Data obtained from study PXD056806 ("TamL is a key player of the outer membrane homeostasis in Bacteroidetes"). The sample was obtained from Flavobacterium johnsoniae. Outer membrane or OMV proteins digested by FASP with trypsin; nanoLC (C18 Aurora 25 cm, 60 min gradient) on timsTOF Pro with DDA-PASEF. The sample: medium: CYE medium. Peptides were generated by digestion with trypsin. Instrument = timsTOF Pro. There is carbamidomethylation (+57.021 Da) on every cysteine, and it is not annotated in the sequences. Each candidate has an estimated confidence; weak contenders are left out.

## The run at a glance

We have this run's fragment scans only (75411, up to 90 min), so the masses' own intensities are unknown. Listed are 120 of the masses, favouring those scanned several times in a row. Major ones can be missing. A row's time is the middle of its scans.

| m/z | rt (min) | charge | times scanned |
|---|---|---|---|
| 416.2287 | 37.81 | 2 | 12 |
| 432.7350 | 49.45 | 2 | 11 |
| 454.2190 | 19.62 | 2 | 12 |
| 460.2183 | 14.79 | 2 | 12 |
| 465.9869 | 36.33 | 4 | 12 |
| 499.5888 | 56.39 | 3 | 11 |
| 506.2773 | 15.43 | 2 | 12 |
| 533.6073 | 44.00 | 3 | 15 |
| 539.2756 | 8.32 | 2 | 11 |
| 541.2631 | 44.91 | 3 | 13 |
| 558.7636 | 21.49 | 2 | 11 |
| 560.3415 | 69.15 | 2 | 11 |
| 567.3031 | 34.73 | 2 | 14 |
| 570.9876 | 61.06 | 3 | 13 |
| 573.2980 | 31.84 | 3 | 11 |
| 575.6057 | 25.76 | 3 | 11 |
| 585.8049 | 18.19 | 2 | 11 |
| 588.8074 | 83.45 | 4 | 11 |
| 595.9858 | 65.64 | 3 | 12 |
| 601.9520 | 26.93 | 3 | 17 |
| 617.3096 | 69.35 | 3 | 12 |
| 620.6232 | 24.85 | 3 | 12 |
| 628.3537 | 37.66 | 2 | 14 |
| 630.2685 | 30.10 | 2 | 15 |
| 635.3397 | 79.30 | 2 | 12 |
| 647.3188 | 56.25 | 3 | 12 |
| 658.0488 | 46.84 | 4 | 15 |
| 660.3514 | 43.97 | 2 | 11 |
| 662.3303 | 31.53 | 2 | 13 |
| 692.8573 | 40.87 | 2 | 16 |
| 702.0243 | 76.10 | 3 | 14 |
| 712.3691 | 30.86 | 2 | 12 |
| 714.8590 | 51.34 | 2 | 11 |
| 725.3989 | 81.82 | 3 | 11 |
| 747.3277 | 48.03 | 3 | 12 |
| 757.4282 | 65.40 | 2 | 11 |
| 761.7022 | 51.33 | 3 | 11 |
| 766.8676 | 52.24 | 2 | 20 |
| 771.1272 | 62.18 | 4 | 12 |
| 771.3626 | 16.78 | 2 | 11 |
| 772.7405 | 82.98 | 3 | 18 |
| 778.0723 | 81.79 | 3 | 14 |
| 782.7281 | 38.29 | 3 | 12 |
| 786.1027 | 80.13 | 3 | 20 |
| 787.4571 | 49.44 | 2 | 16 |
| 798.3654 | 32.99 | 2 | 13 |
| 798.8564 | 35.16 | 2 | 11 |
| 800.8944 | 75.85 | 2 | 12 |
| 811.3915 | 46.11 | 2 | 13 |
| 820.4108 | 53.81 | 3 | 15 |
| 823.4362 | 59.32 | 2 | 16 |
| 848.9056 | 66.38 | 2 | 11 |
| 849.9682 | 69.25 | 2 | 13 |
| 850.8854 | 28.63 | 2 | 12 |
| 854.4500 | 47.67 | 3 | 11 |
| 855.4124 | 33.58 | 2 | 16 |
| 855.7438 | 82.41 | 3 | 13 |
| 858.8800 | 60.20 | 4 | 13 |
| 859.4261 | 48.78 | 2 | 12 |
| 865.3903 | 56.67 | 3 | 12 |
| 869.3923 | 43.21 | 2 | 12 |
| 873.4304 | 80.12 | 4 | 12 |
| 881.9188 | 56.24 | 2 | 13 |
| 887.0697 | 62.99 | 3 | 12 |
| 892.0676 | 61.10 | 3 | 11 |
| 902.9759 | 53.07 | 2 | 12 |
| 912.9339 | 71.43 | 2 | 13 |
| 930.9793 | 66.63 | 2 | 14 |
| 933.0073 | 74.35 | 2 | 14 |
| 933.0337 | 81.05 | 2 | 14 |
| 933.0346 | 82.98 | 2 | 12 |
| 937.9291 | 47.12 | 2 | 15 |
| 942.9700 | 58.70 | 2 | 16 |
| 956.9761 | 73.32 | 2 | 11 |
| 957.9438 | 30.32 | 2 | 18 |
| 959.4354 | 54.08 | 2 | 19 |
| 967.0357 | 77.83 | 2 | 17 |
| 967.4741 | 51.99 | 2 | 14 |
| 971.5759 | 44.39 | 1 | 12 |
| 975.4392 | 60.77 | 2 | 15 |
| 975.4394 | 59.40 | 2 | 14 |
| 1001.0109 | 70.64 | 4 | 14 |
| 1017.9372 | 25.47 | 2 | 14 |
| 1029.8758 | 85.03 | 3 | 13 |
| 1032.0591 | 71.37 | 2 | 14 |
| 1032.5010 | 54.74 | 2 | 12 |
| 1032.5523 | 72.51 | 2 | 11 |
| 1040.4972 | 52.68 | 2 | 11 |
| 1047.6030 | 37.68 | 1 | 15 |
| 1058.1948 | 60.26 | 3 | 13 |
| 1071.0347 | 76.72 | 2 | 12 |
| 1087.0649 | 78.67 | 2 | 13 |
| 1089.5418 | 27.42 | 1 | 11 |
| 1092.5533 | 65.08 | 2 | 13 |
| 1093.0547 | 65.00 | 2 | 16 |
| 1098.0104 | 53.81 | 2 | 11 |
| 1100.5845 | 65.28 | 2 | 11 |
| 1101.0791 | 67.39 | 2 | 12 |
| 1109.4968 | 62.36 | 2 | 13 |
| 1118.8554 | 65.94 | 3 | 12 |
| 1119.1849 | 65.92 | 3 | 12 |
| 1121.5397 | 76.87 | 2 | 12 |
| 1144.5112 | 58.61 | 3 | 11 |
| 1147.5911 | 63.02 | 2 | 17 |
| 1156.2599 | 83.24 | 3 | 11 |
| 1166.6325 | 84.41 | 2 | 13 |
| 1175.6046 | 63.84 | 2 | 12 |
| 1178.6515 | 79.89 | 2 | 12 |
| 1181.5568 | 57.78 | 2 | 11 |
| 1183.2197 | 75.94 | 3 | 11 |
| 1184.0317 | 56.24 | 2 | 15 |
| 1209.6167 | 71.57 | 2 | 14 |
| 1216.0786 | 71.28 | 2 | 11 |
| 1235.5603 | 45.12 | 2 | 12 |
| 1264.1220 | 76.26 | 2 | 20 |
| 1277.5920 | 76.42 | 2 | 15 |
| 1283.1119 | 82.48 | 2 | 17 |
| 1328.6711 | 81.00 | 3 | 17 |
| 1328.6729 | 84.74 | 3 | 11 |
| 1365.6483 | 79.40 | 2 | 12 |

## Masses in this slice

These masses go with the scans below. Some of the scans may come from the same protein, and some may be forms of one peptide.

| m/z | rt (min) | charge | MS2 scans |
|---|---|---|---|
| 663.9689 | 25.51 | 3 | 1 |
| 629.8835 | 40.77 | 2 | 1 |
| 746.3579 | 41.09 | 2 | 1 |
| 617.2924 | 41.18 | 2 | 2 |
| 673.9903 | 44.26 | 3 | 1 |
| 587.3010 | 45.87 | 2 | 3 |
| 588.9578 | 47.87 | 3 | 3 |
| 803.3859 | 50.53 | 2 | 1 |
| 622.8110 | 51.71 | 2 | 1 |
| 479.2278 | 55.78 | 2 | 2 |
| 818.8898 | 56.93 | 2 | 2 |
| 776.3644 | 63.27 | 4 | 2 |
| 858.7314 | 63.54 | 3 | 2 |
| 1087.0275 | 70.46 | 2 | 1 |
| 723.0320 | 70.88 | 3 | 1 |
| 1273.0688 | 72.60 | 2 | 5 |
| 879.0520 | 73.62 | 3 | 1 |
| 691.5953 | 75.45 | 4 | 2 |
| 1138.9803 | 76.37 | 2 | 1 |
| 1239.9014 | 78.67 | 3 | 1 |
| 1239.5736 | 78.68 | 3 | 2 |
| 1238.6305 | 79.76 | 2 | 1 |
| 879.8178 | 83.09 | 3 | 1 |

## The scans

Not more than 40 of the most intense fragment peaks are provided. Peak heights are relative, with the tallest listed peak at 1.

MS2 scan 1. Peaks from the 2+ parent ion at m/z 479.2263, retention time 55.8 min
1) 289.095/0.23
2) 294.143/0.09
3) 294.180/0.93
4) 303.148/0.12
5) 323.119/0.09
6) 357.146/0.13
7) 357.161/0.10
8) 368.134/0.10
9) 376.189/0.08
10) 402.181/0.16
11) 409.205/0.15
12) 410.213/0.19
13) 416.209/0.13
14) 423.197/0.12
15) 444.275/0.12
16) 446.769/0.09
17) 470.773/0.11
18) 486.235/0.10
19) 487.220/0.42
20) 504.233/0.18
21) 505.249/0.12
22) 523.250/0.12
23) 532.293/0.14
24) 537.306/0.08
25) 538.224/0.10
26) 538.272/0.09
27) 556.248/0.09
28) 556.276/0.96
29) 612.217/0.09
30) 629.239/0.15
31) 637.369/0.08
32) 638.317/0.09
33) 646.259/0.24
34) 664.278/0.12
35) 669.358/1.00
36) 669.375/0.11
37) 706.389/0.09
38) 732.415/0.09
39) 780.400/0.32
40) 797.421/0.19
Matches:
1. CQIFDFK	99%
Assigned peaks: 669.358 (y5), 556.276 (y4), 294.180 (y2), 780.400 (y6-17), 646.259 (b5-18), 289.095 (b2), 797.421 (y6), 402.181 (b3), 409.205 (y3), 664.278 (b5), 523.250 (IFDF internal), 538.272 (y4-18)

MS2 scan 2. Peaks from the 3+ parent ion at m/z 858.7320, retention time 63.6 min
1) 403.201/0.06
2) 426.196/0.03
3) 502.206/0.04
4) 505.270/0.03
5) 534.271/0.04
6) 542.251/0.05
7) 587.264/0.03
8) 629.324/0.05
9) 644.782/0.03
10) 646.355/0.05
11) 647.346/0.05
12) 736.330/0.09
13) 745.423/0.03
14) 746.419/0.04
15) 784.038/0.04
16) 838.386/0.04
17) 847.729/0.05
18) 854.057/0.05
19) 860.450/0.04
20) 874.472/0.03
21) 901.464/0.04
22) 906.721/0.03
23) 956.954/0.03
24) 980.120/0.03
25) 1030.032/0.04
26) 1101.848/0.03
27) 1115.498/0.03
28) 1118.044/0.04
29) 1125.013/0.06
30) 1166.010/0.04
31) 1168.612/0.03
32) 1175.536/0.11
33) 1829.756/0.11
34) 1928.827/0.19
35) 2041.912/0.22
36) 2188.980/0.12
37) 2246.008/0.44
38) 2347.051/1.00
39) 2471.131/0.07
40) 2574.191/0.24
Matches:
1. NITGFIVENDPSNGISMNEEEHK	99%
Assigned peaks: 2347.051 (y21), 2246.008 (y20), 2574.191 (precursor), 2041.912 (y18), 1928.827 (y17), 2188.980 (y19), 1829.756 (y16), 736.330 (y13^2), 542.251 (y4), 629.324 (b6-17), 646.355 (b6), 502.206 (y8^2), 587.264 (y10^2), 874.472 (b8), 745.423 (b7)

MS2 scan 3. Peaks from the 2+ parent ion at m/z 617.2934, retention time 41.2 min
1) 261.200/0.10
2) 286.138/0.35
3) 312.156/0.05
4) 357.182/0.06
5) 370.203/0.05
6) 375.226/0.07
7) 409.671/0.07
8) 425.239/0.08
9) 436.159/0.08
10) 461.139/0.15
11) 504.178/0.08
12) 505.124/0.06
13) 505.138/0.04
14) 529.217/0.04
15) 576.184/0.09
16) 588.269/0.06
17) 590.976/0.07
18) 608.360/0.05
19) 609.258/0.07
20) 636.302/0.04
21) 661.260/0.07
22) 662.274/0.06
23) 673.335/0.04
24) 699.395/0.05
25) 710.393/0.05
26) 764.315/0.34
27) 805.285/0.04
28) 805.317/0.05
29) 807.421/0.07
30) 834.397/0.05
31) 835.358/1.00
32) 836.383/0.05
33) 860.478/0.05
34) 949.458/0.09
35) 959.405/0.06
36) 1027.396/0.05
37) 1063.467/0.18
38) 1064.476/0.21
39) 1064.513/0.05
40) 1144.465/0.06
Matches:
1. GIDIANDCDLK	99%
Assigned peaks: 835.358 (y7), 286.138 (b3), 764.315 (y6), 1064.476 (y9 13C), 1063.467 (y9), 461.139 (ANDC internal), 375.226 (y3), 409.671 (y7-17^2)

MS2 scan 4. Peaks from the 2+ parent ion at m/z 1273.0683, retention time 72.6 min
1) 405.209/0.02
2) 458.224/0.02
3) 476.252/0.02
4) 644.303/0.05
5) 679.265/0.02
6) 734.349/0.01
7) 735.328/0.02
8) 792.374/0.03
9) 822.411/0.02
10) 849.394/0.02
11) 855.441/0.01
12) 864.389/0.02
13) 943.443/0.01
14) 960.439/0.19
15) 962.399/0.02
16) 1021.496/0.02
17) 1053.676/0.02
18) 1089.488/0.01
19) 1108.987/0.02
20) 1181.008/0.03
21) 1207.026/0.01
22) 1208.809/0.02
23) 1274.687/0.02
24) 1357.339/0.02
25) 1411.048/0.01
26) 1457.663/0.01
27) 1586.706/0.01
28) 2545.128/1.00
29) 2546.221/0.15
Matches:
1. LASGEWFGAYCLTEPGAGSDANSGK	90%
Assigned peaks: 2545.128 (precursor), 960.439 (y11), 644.303 (b6), 1181.008 (y23^2), 735.328 (y8), 1108.987 (y21^2), 405.209 (y4), 458.224 (b5), 476.252 (y5), 1089.488 (y12)

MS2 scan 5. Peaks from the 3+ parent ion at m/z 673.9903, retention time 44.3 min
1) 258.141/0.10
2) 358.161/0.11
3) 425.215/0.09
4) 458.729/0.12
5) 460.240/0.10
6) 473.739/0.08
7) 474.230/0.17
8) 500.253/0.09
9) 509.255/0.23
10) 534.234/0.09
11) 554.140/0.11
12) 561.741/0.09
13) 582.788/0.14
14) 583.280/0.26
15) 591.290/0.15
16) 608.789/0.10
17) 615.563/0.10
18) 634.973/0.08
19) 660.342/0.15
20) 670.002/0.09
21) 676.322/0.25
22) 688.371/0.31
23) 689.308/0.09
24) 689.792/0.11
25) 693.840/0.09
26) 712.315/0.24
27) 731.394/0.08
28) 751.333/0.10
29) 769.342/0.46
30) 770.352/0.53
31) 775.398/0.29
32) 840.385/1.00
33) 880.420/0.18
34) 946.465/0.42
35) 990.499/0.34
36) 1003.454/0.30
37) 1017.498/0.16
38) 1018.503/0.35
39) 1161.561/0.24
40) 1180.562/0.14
Matches:
1. SKLAEMATNAYAGESASYR	90%
Assigned peaks: 840.385 (y8), 769.342 (y7), 946.465 (b9), 1003.454 (y9), 583.280 (y5), 712.315 (y6), 509.255 (b10^2), 1017.498 (b10), 660.342 (b6), 1180.562 (b11), 751.333 (y7-18), 425.215 (y3), 500.253 (b10-18^2), 473.739 (b9^2)

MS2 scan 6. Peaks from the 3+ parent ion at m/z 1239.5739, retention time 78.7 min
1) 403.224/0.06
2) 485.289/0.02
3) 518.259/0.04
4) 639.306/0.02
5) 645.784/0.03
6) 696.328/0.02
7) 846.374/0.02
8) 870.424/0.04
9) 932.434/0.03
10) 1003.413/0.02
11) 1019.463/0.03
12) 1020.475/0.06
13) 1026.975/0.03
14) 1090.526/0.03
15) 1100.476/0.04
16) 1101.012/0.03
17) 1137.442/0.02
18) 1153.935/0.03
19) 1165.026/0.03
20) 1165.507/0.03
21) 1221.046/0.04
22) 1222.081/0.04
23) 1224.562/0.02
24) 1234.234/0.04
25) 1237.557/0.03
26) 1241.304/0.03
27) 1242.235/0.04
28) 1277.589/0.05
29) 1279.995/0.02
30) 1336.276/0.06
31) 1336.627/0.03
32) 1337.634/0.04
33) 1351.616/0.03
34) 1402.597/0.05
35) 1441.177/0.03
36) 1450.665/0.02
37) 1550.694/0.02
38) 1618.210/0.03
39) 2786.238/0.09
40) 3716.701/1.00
Matches:
1. KINQPGYDDPTEDFAFNVFELDAASNNSVDDIR	90%
Assigned peaks: 403.224 (y3), 1221.046 (b21^2), 518.259 (y4), 1019.463 (y9), 1090.526 (y10), 932.434 (y8), 1441.177 (b26-18^2), 1550.694 (b28^2), 846.374 (b15^2)

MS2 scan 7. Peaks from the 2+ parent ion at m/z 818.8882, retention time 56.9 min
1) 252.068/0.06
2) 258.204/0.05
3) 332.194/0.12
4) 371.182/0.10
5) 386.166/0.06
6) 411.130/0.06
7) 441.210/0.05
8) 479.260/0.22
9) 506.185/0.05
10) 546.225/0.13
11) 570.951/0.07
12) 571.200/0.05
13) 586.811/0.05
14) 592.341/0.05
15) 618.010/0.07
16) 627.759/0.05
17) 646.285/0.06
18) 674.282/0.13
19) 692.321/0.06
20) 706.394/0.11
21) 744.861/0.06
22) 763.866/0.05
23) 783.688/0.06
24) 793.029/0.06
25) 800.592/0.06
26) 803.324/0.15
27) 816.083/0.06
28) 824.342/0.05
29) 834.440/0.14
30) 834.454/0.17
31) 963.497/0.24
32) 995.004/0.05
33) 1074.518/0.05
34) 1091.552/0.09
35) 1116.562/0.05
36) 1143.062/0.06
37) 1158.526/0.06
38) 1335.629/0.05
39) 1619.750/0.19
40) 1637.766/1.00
Matches:
1. MGIDEQEQNLFGQK	99%
Assigned peaks: 963.497 (y8), 479.260 (y4), 803.324 (b7), 834.440 (y7), 674.282 (b6), 546.225 (b5), 332.194 (y3), 706.394 (y6), 1091.552 (y9), 744.861 (y13-17^2), 646.285 (a6), 1158.526 (b10), 386.166 (QEQ internal), 1335.629 (y11), 592.341 (y5), 1074.518 (y9-17)

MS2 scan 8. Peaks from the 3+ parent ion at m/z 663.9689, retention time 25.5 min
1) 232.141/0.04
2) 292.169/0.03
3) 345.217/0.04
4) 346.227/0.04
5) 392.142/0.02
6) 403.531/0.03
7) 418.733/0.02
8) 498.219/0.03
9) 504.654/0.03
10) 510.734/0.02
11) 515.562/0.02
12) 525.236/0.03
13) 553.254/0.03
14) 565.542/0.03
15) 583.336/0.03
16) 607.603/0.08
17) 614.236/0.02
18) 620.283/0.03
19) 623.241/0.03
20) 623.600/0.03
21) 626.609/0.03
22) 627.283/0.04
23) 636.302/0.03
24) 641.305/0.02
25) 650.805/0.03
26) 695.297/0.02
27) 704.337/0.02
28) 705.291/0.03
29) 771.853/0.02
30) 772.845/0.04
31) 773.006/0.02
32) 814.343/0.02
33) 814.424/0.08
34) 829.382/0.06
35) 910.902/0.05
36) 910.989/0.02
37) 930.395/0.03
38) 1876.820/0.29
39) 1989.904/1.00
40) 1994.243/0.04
Matches:
1. LGYNNEHGYETETHIGR	90%
Assigned peaks: 1989.904 (precursor), 1876.820 (y16), 232.141 (y2), 583.336 (y5), 930.395 (y16-17^2), 292.169 (y5^2), 814.343 (b14-18^2), 641.305 (y11-18^2), 695.297 (b12-18^2), 771.853 (y13^2)

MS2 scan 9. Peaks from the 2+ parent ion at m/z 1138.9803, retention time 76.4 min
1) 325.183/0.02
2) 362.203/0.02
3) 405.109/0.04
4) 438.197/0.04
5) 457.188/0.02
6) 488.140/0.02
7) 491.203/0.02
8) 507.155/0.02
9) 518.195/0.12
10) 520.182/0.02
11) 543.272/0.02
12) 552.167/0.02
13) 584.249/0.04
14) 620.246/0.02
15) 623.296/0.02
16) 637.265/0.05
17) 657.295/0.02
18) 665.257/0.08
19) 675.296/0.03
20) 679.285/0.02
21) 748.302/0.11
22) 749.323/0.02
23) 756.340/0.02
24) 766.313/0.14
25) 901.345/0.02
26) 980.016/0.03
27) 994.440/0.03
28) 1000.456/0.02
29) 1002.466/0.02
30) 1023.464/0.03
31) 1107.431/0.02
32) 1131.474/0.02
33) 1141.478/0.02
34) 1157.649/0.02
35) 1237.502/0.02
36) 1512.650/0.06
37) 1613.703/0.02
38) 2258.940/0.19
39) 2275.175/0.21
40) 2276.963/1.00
Matches:
1. CEDIFTPEDFSEEQLMMR	90%
Assigned peaks: 2276.963 (precursor), 766.313 (b6), 518.195 (b4), 748.302 (b6-18), 665.257 (b5), 637.265 (a5), 405.109 (b3), 1023.464 (y8), 994.440 (y16^2), 1107.431 (b9), 756.340 (y12^2)

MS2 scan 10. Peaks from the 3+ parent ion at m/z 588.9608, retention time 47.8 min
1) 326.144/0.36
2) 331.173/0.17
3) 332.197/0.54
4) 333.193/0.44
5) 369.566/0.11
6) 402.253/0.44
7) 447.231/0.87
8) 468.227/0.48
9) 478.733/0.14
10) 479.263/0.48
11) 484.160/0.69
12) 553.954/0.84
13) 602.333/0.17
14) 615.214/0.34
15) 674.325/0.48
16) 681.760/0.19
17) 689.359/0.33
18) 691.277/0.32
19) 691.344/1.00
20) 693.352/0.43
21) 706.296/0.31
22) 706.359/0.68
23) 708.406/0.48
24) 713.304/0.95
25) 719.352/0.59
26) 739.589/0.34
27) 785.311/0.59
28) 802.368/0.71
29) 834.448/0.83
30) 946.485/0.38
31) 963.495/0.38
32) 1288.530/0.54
Compared with scan 7, the neutral mass is about 128.10 Da heavier. Shared peaks include scan 7's y3, y4, y7 and y8. Shifted by that mass: that scan's b5 to 674.325 (b6 here), b6 to 802.368 (b7 here).
Matches:
1. KMGIDEQEQNLFGQK	90%
Assigned peaks: 834.448 (y7), 802.368 (b7), 332.197 (y3), 479.263 (y4), 674.325 (b6), 963.495 (y8), 689.359 (y6-17)

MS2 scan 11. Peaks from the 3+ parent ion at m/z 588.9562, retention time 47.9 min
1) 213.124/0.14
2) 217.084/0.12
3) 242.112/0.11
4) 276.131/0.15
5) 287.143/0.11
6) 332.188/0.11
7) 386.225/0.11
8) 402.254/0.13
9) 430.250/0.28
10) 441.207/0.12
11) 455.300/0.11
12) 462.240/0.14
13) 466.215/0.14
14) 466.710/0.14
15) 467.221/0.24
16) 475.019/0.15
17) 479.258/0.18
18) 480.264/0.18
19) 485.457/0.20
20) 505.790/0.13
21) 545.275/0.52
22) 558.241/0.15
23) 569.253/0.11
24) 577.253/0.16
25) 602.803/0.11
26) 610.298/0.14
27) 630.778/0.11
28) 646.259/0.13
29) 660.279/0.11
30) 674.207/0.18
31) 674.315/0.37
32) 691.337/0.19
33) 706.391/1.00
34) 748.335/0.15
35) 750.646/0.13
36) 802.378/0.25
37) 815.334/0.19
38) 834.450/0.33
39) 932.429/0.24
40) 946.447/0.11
Same precursor as scan 10 and at about the same time. The peaks in common include scan 10's b6, b7, y3, y4 and y7.
Matches:
1. KMGIDEQEQNLFGQK	99%
Assigned peaks: 706.391 (y6), 545.275 (b5), 674.315 (b6), 834.450 (y7), 430.250 (b4), 802.378 (b7), 479.258 (y4), 466.215 (b8^2), 462.240 (y4-17), 402.254 (a4), 332.188 (y3)

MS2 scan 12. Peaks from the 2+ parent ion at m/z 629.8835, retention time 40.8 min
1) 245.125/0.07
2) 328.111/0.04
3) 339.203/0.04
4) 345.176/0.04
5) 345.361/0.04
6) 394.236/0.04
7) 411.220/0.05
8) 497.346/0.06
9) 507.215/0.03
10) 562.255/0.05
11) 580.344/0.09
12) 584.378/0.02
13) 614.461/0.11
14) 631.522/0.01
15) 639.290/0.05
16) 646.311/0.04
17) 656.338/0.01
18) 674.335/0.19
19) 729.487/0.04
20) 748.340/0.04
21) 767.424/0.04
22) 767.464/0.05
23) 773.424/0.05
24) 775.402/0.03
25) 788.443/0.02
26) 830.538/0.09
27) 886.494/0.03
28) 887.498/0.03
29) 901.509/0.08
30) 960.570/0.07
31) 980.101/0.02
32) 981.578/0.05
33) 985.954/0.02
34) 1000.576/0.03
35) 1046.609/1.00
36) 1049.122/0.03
Matches:
1. VISETDKILIK	99%
Assigned peaks: 1046.609 (y9), 614.461 (y5), 580.344 (y10^2), 830.538 (y7), 411.220 (b4-18), 345.176 (TDK internal), 729.487 (y6), 887.498 (b8 13C), 886.494 (b8)

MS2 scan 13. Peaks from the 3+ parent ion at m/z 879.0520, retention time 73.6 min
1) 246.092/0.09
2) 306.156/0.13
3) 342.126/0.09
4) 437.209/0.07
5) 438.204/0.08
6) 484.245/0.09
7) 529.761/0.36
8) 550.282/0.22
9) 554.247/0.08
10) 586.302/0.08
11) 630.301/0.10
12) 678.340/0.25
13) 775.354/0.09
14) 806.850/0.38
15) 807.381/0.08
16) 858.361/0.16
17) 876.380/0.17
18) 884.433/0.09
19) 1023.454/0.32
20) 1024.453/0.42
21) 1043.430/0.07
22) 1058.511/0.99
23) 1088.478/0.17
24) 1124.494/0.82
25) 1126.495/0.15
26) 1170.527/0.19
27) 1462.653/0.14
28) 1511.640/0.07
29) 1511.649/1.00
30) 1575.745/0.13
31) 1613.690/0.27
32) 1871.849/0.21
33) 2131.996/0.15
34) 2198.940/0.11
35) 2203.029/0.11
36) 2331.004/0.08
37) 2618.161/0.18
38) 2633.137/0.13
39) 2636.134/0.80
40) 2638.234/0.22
Against scan 9, the neutral mass is about 358.19 Da heavier. Shifted by that mass: scan 9's b4 to 876.380 (b7 here), b5 to 1023.454 (b8 here), b6 to 1124.494 (b9 here).
Matches:
1. ETKCEDIFTPEDFSEEQLMMR	99%
Assigned peaks: 1511.649 (y12), 1124.494 (b9), 806.850 (b13^2), 1023.454 (b8), 678.340 (y5), 550.282 (y4), 1170.527 (y9), 876.380 (b7), 858.361 (b7-18), 306.156 (y2), 2198.940 (b18), 342.126 (PED internal), 807.381 (y6), 1043.430 (b17^2)
Likely co-fragmented peptide: DLTTAGASASDIMNNIPSVNVDQDGK, charge 3, m/z 878.42; its peaks: 775.354 (y7), 1058.511 (y10), 1462.653 (b15), 2131.996 (y21), 2203.029 (y22)

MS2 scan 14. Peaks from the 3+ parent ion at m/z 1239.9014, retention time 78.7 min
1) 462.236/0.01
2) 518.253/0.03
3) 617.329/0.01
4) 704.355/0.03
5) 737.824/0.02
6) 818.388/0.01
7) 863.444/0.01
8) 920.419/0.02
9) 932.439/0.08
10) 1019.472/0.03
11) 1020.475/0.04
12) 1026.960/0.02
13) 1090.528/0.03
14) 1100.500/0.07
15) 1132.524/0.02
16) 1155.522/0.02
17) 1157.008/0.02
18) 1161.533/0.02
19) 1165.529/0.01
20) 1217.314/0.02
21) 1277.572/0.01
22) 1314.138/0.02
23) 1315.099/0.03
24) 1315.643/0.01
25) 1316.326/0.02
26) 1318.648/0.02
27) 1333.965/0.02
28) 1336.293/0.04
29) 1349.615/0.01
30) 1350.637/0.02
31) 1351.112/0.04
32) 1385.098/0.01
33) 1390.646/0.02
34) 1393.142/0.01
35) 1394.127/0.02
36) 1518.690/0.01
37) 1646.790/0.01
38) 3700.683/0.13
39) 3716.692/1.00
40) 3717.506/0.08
Matches:
1. KIN[Deamidated]QPGYDDPTEDFAFNVFELDAASNNSVDDIR	45%
2. KINQ[Deamidated]PGYDDPTEDFAFNVFELDAASNNSVDDIR	30%
3. KINQPGYDDPTEDFAFN[Deamidated]VFELDAASNNSVDDIR	5%
4. another sequence or form	20%
Too few site-determining ions to place the modification firmly.
Assigned peaks for the first candidate: 932.439 (y8), 1100.500 (b19^2), 1020.475 (y9 13C), 1019.472 (y9), 1090.528 (y10), 704.355 (y6), 518.253 (y4), 1161.533 (y11), 1026.960 (b18^2), 737.824 (b13^2), 920.419 (b16^2), 617.329 (y5), 818.388 (y7), 1385.098 (b25-17^2), 1518.690 (y14)

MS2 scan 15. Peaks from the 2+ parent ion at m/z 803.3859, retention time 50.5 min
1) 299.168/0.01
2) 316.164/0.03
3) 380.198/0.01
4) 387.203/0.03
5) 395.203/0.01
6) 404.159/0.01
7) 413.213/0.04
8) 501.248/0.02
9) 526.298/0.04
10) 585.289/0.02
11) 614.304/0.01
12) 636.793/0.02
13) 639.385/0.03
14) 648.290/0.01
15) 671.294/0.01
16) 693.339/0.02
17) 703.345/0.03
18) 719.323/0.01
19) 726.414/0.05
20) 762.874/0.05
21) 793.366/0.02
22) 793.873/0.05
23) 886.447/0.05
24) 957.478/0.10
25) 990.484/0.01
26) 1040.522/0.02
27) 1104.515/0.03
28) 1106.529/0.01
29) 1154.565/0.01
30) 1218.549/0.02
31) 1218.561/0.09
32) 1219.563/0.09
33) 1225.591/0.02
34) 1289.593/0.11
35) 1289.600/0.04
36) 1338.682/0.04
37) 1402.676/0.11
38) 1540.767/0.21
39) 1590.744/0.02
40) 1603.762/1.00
Matches: unidentified
Seems to contain ions of: AMLANM[Oxidation]ACSLIEHK, charge 2, m/z 802.88; its peaks: 387.203 (b4), 413.213 (y3), 501.248 (b5), 526.298 (y4), 639.385 (y5), 719.323 (b7), 726.414 (y6), 886.447 (y7), 957.478 (y8), 1104.515 (y9), 1218.561 (y10), 1289.600 (y11), 1402.676 (y12)

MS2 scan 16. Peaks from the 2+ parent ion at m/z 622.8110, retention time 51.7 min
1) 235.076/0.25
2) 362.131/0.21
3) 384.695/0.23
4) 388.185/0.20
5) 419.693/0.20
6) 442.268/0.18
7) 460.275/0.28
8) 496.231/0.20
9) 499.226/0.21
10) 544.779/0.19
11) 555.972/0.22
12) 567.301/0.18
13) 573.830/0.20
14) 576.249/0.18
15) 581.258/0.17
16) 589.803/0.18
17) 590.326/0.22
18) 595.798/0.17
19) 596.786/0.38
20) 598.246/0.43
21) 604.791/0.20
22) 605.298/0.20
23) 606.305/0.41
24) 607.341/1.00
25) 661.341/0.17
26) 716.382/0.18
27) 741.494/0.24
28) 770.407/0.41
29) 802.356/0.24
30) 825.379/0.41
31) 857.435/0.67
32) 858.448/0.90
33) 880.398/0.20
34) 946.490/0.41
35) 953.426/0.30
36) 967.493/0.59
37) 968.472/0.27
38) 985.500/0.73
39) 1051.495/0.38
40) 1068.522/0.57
Matches:
1. GTTQSYFEALK	99%
Assigned peaks: 607.341 (y5), 985.500 (y8), 857.435 (y7), 967.493 (y8-18), 1068.522 (y9-18), 770.407 (y6), 460.275 (y4), 968.472 (y8-17), 590.326 (y5-17), 388.185 (b4), 442.268 (y4-18)

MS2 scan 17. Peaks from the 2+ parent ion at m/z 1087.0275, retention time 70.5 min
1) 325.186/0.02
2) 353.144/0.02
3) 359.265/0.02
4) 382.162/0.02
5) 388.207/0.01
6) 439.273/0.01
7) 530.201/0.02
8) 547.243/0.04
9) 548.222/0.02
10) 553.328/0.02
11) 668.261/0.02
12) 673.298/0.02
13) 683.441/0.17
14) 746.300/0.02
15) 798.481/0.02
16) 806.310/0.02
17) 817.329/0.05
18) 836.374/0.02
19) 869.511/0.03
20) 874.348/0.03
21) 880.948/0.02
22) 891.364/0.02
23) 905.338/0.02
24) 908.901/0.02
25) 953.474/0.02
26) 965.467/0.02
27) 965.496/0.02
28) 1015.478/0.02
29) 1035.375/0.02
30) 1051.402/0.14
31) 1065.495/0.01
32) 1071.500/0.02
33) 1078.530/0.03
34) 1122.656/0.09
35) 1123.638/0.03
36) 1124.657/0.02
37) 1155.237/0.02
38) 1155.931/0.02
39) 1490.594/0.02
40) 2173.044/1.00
Matches:
1. NMGLMSEAGCPGVADPGAVIVK	90%
Assigned peaks: 2173.044 (precursor), 683.441 (y7), 1051.402 (b10), 1122.656 (y12), 817.329 (b8-17), 547.243 (b5), 869.511 (y9), 874.348 (b9-17), 1078.530 (precursor-17^2), 798.481 (y8), 1490.594 (b15), 891.364 (b9), 325.186 (PGVA internal), 359.265 (y3), 530.201 (b5-17)

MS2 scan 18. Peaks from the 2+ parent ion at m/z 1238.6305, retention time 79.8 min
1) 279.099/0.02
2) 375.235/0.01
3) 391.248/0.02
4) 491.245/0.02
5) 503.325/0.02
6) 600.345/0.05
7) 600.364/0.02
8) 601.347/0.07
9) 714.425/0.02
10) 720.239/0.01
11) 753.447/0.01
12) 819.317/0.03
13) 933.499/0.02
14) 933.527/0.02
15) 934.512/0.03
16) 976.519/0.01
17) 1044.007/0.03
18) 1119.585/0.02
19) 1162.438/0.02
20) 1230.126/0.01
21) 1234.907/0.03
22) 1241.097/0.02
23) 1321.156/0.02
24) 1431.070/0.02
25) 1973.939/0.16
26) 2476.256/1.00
Matches:
1. LYLIPTTMGESDPMDVLPQTVR	90%
Assigned peaks: 1973.939 (b18), 600.345 (y5), 1044.007 (y19^2), 503.325 (b4), 600.364 (b5), 933.499 (b8), 1119.585 (b10), 375.235 (y3), 1230.126 (precursor-17^2)

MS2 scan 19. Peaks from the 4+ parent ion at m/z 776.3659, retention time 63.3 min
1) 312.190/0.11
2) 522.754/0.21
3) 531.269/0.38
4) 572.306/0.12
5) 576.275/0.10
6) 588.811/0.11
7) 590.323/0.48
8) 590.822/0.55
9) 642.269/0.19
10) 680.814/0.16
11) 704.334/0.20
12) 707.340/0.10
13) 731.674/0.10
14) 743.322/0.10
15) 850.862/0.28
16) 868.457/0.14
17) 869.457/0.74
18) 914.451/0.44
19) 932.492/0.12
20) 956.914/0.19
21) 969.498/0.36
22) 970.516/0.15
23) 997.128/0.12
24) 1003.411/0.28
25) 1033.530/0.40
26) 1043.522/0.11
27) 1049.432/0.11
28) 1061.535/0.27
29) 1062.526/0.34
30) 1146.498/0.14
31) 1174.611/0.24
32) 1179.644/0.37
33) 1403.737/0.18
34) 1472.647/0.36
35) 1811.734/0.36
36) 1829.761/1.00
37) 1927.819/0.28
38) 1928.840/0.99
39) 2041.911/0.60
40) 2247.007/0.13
Relative to scan 2, the neutral mass is about 528.26 Da heavier. The peaks in common include that scan's y16, y17 and y18. Shifted by that mass: scan 2's b6 to 1174.611 (b11 here).
Matches:
1. IGDDKNITGFIVENDPSNGISMNEEEHK	90%
Assigned peaks: 1829.761 (y16), 1928.840 (y17), 2041.911 (y18), 914.451 (b9), 1033.530 (a10), 531.269 (b10^2), 1811.734 (y16-18), 850.862 (y15^2), 1003.411 (y8), 1061.535 (b10), 1174.611 (b11), 522.754 (b10-17^2), 997.128 (y27^3), 1043.522 (b10-18)

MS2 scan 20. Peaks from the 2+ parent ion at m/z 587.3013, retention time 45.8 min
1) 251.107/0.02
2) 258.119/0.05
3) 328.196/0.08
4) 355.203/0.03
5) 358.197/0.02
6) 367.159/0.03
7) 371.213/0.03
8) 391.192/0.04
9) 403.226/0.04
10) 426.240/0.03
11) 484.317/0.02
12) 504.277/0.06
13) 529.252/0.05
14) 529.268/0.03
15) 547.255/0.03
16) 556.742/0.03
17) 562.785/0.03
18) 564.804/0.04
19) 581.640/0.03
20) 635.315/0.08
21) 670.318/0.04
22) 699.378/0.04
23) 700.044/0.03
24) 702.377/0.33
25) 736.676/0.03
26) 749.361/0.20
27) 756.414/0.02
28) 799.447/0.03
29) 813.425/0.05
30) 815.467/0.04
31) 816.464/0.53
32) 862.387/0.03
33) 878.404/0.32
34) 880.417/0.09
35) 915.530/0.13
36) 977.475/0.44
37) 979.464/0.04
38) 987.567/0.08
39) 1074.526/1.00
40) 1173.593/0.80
Matches:
1. VPVENMLSER	99%
Assigned peaks: 1074.526 (y9), 1173.593 (precursor), 977.475 (y8), 878.404 (y7), 749.361 (y6), 635.315 (y5), 504.277 (y4), 529.252 (y9-17^2), 670.318 (b6), 391.192 (y3)

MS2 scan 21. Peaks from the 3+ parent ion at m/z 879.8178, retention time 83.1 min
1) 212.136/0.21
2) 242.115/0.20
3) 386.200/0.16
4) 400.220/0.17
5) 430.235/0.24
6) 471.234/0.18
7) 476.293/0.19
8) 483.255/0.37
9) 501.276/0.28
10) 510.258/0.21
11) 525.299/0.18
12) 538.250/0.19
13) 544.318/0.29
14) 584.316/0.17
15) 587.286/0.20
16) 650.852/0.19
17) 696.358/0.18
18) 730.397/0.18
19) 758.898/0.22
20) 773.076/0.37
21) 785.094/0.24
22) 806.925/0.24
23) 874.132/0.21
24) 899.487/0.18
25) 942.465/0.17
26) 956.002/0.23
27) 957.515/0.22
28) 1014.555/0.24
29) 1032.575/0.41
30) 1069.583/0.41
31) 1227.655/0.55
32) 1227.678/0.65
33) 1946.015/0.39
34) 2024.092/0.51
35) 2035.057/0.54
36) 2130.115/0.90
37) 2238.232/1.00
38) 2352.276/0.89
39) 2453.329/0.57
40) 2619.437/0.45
Matches:
1. AITNTLLNAIESNHLASALLFTGPR	90%
Assigned peaks: 2238.232 (y21), 2352.276 (y22), 2453.329 (y23), 2024.092 (y19), 1032.575 (y10), 483.255 (b5-18), 501.276 (b5), 430.235 (y4), 806.925 (y15^2), 1014.555 (y10-18), 956.002 (y18^2), 874.132 (precursor-17^3), 400.220 (b4)

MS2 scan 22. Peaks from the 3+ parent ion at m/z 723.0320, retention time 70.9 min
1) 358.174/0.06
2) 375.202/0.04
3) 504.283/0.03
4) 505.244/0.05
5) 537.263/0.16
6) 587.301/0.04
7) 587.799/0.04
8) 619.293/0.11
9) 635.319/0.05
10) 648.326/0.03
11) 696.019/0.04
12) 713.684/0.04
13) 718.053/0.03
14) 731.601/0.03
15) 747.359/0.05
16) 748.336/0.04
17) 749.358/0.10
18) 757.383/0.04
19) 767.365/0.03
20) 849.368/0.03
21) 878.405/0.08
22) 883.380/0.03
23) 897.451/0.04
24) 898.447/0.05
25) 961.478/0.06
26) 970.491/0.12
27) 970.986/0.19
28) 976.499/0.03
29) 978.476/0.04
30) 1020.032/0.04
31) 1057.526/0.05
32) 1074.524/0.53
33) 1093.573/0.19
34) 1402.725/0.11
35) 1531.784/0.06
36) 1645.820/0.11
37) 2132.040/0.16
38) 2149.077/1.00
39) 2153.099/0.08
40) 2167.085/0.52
Against scan 20, this peptide measures about 993.49 Da heavier. Shared peaks include scan 20's y4, y5, y6, y7 and y9.
Matches:
1. QVFFNETKVPVENMLSER	99%
Assigned peaks: 1074.524 (y9), 2167.085 (precursor), 970.986 (y16^2 13C), 1093.573 (b9), 970.491 (y16^2), 619.293 (b5-17), 1645.820 (y14), 1402.725 (y12), 749.358 (y6), 878.405 (y7), 961.478 (y16-18^2), 358.174 (b3-17), 1531.784 (y13), 747.359 (b6-18), 505.244 (b4-17), 635.319 (y5), 748.336 (b6-17), 757.383 (y13-18^2), 587.799 (y10^2 13C), 587.301 (y10^2), 1020.032 (y17^2), 375.202 (b3), 976.499 (b8-18), 849.368 (b7-17), 504.283 (y4)

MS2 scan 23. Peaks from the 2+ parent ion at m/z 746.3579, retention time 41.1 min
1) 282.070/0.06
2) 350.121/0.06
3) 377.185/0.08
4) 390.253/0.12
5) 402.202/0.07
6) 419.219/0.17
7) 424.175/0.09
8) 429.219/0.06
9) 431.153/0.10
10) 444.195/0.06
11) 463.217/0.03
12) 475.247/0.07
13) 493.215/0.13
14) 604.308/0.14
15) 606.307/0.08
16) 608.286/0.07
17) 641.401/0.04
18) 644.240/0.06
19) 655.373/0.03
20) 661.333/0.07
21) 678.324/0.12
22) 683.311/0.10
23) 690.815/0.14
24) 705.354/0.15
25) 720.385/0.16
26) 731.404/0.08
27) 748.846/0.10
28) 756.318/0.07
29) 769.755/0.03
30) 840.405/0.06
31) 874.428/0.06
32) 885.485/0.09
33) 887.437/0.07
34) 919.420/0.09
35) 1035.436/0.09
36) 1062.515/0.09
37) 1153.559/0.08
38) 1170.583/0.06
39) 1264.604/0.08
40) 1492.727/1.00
Matches: no confident match

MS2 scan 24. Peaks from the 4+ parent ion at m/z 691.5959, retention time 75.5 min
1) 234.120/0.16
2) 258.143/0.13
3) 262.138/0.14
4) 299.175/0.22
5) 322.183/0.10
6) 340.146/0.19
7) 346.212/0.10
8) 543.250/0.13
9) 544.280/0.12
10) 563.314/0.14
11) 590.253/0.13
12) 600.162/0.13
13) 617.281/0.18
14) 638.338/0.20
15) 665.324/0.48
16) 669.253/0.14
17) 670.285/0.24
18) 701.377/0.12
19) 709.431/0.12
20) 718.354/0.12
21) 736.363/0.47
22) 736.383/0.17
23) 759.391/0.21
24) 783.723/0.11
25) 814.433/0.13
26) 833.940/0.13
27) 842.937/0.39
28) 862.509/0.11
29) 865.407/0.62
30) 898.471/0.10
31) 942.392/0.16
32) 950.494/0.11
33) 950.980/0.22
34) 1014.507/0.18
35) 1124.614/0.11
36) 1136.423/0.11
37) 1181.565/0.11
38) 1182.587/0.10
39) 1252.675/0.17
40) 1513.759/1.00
Matches:
1. EHLADVAESQGINFEDDALHIIAQK	90%
Assigned peaks: 1513.759 (y13), 865.407 (b8), 665.324 (b6), 736.363 (b7), 1014.507 (y18^2), 617.281 (b12-17^2), 1252.675 (y11), 258.143 (y2-17), 833.940 (y15-17^2), 709.431 (y6), 718.354 (b7-18), 346.212 (y3)

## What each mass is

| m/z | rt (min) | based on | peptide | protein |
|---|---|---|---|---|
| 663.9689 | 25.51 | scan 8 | LGYNNEHGYETETHIGR | Multicopper oxidase, type 3 (A5FNJ2) |
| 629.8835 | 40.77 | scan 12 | VISETDKILIK | Multicopper oxidase, type 3 (A5FNJ2) |
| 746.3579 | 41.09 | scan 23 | unknown | - |
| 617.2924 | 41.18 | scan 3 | GIDIANDCDLK | dnaX |
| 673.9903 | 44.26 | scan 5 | SKLAEMATNAYAGESASYR | Acyl-CoA dehydrogenase domain protein (A5FAM0) |
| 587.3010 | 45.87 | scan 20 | VPVENMLSER | Acyl-CoA dehydrogenase domain protein (A5FAM0) |
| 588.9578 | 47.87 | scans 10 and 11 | KMGIDEQEQNLFGQK | Multicopper oxidase, type 3 (A5FNJ2) |
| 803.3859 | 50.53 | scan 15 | unknown | - |
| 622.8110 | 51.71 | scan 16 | GTTQSYFEALK | Multicopper oxidase, type 3 (A5FNJ2) |
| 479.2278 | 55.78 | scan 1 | CQIFDFK | dnaX |
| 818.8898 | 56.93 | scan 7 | MGIDEQEQNLFGQK | Multicopper oxidase, type 3 (A5FNJ2) |
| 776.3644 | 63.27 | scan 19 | IGDDKNITGFIVENDPSNGISMNEEEHK | Acyl-CoA dehydrogenase domain protein (A5FAM0) |
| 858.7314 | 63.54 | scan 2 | NITGFIVENDPSNGISMNEEEHK | Acyl-CoA dehydrogenase domain protein (A5FAM0) |
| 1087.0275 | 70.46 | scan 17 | NMGLMSEAGCPGVADPGAVIVK | 16S rRNA (Cytidine1402-2'-O)-methyltransferase (A0A1M5JQZ3) |
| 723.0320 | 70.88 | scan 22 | QVFFNETKVPVENMLSER | Acyl-CoA dehydrogenase domain protein (A5FAM0) |
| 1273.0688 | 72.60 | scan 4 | LASGEWFGAYCLTEPGAGSDANSGK | Acyl-CoA dehydrogenase domain protein (A5FAM0) |
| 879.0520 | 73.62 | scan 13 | ETKCEDIFTPEDFSEEQLMMR | Acyl-CoA dehydrogenase domain protein (A5FAM0) |
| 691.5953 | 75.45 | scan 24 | EHLADVAESQGINFEDDALHIIAQK | dnaX |
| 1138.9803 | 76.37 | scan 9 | CEDIFTPEDFSEEQLMMR | Acyl-CoA dehydrogenase domain protein (A5FAM0) |
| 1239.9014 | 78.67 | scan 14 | KIN[Deamidated]QPGYDDPTEDFAFNVFELDAASNNSVDDIR (only a guess) | dnaX, if the peptide is right |
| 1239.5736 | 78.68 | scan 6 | KINQPGYDDPTEDFAFNVFELDAASNNSVDDIR | dnaX |
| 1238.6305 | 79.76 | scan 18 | LYLIPTTMGESDPMDVLPQTVR | 16S rRNA (Cytidine1402-2'-O)-methyltransferase (A0A1M5JQZ3) |
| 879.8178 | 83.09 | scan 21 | AITNTLLNAIESNHLASALLFTGPR | dnaX |

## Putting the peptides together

- Scans 1, 3, 6, 21 and 24: 5 peptides of DNA polymerase III subunit gamma/tau (dnaX, A5FB95). These scans cover residues 24-48, 62-94, 159-165, 174-198 and 318-328 of its 361 residues. Scan 14 may belong here too.
- Scans 2, 4, 5, 9, 13, 19, 20 and 22: 8 peptides of Acyl-CoA dehydrogenase domain protein (Fjoh_4756, A5FAM0). These scans cover residues 19-39, 141-165, 201-228, 238-255 and 310-328 of its 601 residues.
- Scans 7, 8, 10, 11, 12 and 16: 5 peptides of Multicopper oxidase, type 3 (Fjoh_0192, A5FNJ2). These scans cover residues 187-197, 454-464, 604-620 and 640-654 of its 746 residues.
- Scans 17 and 18: 2 peptides of 16S rRNA (Cytidine1402-2'-O)-methyltransferase (SAMN05444388_102645, A0A1M5JQZ3). These scans cover residues 7-28 and 87-108 of its 237 residues.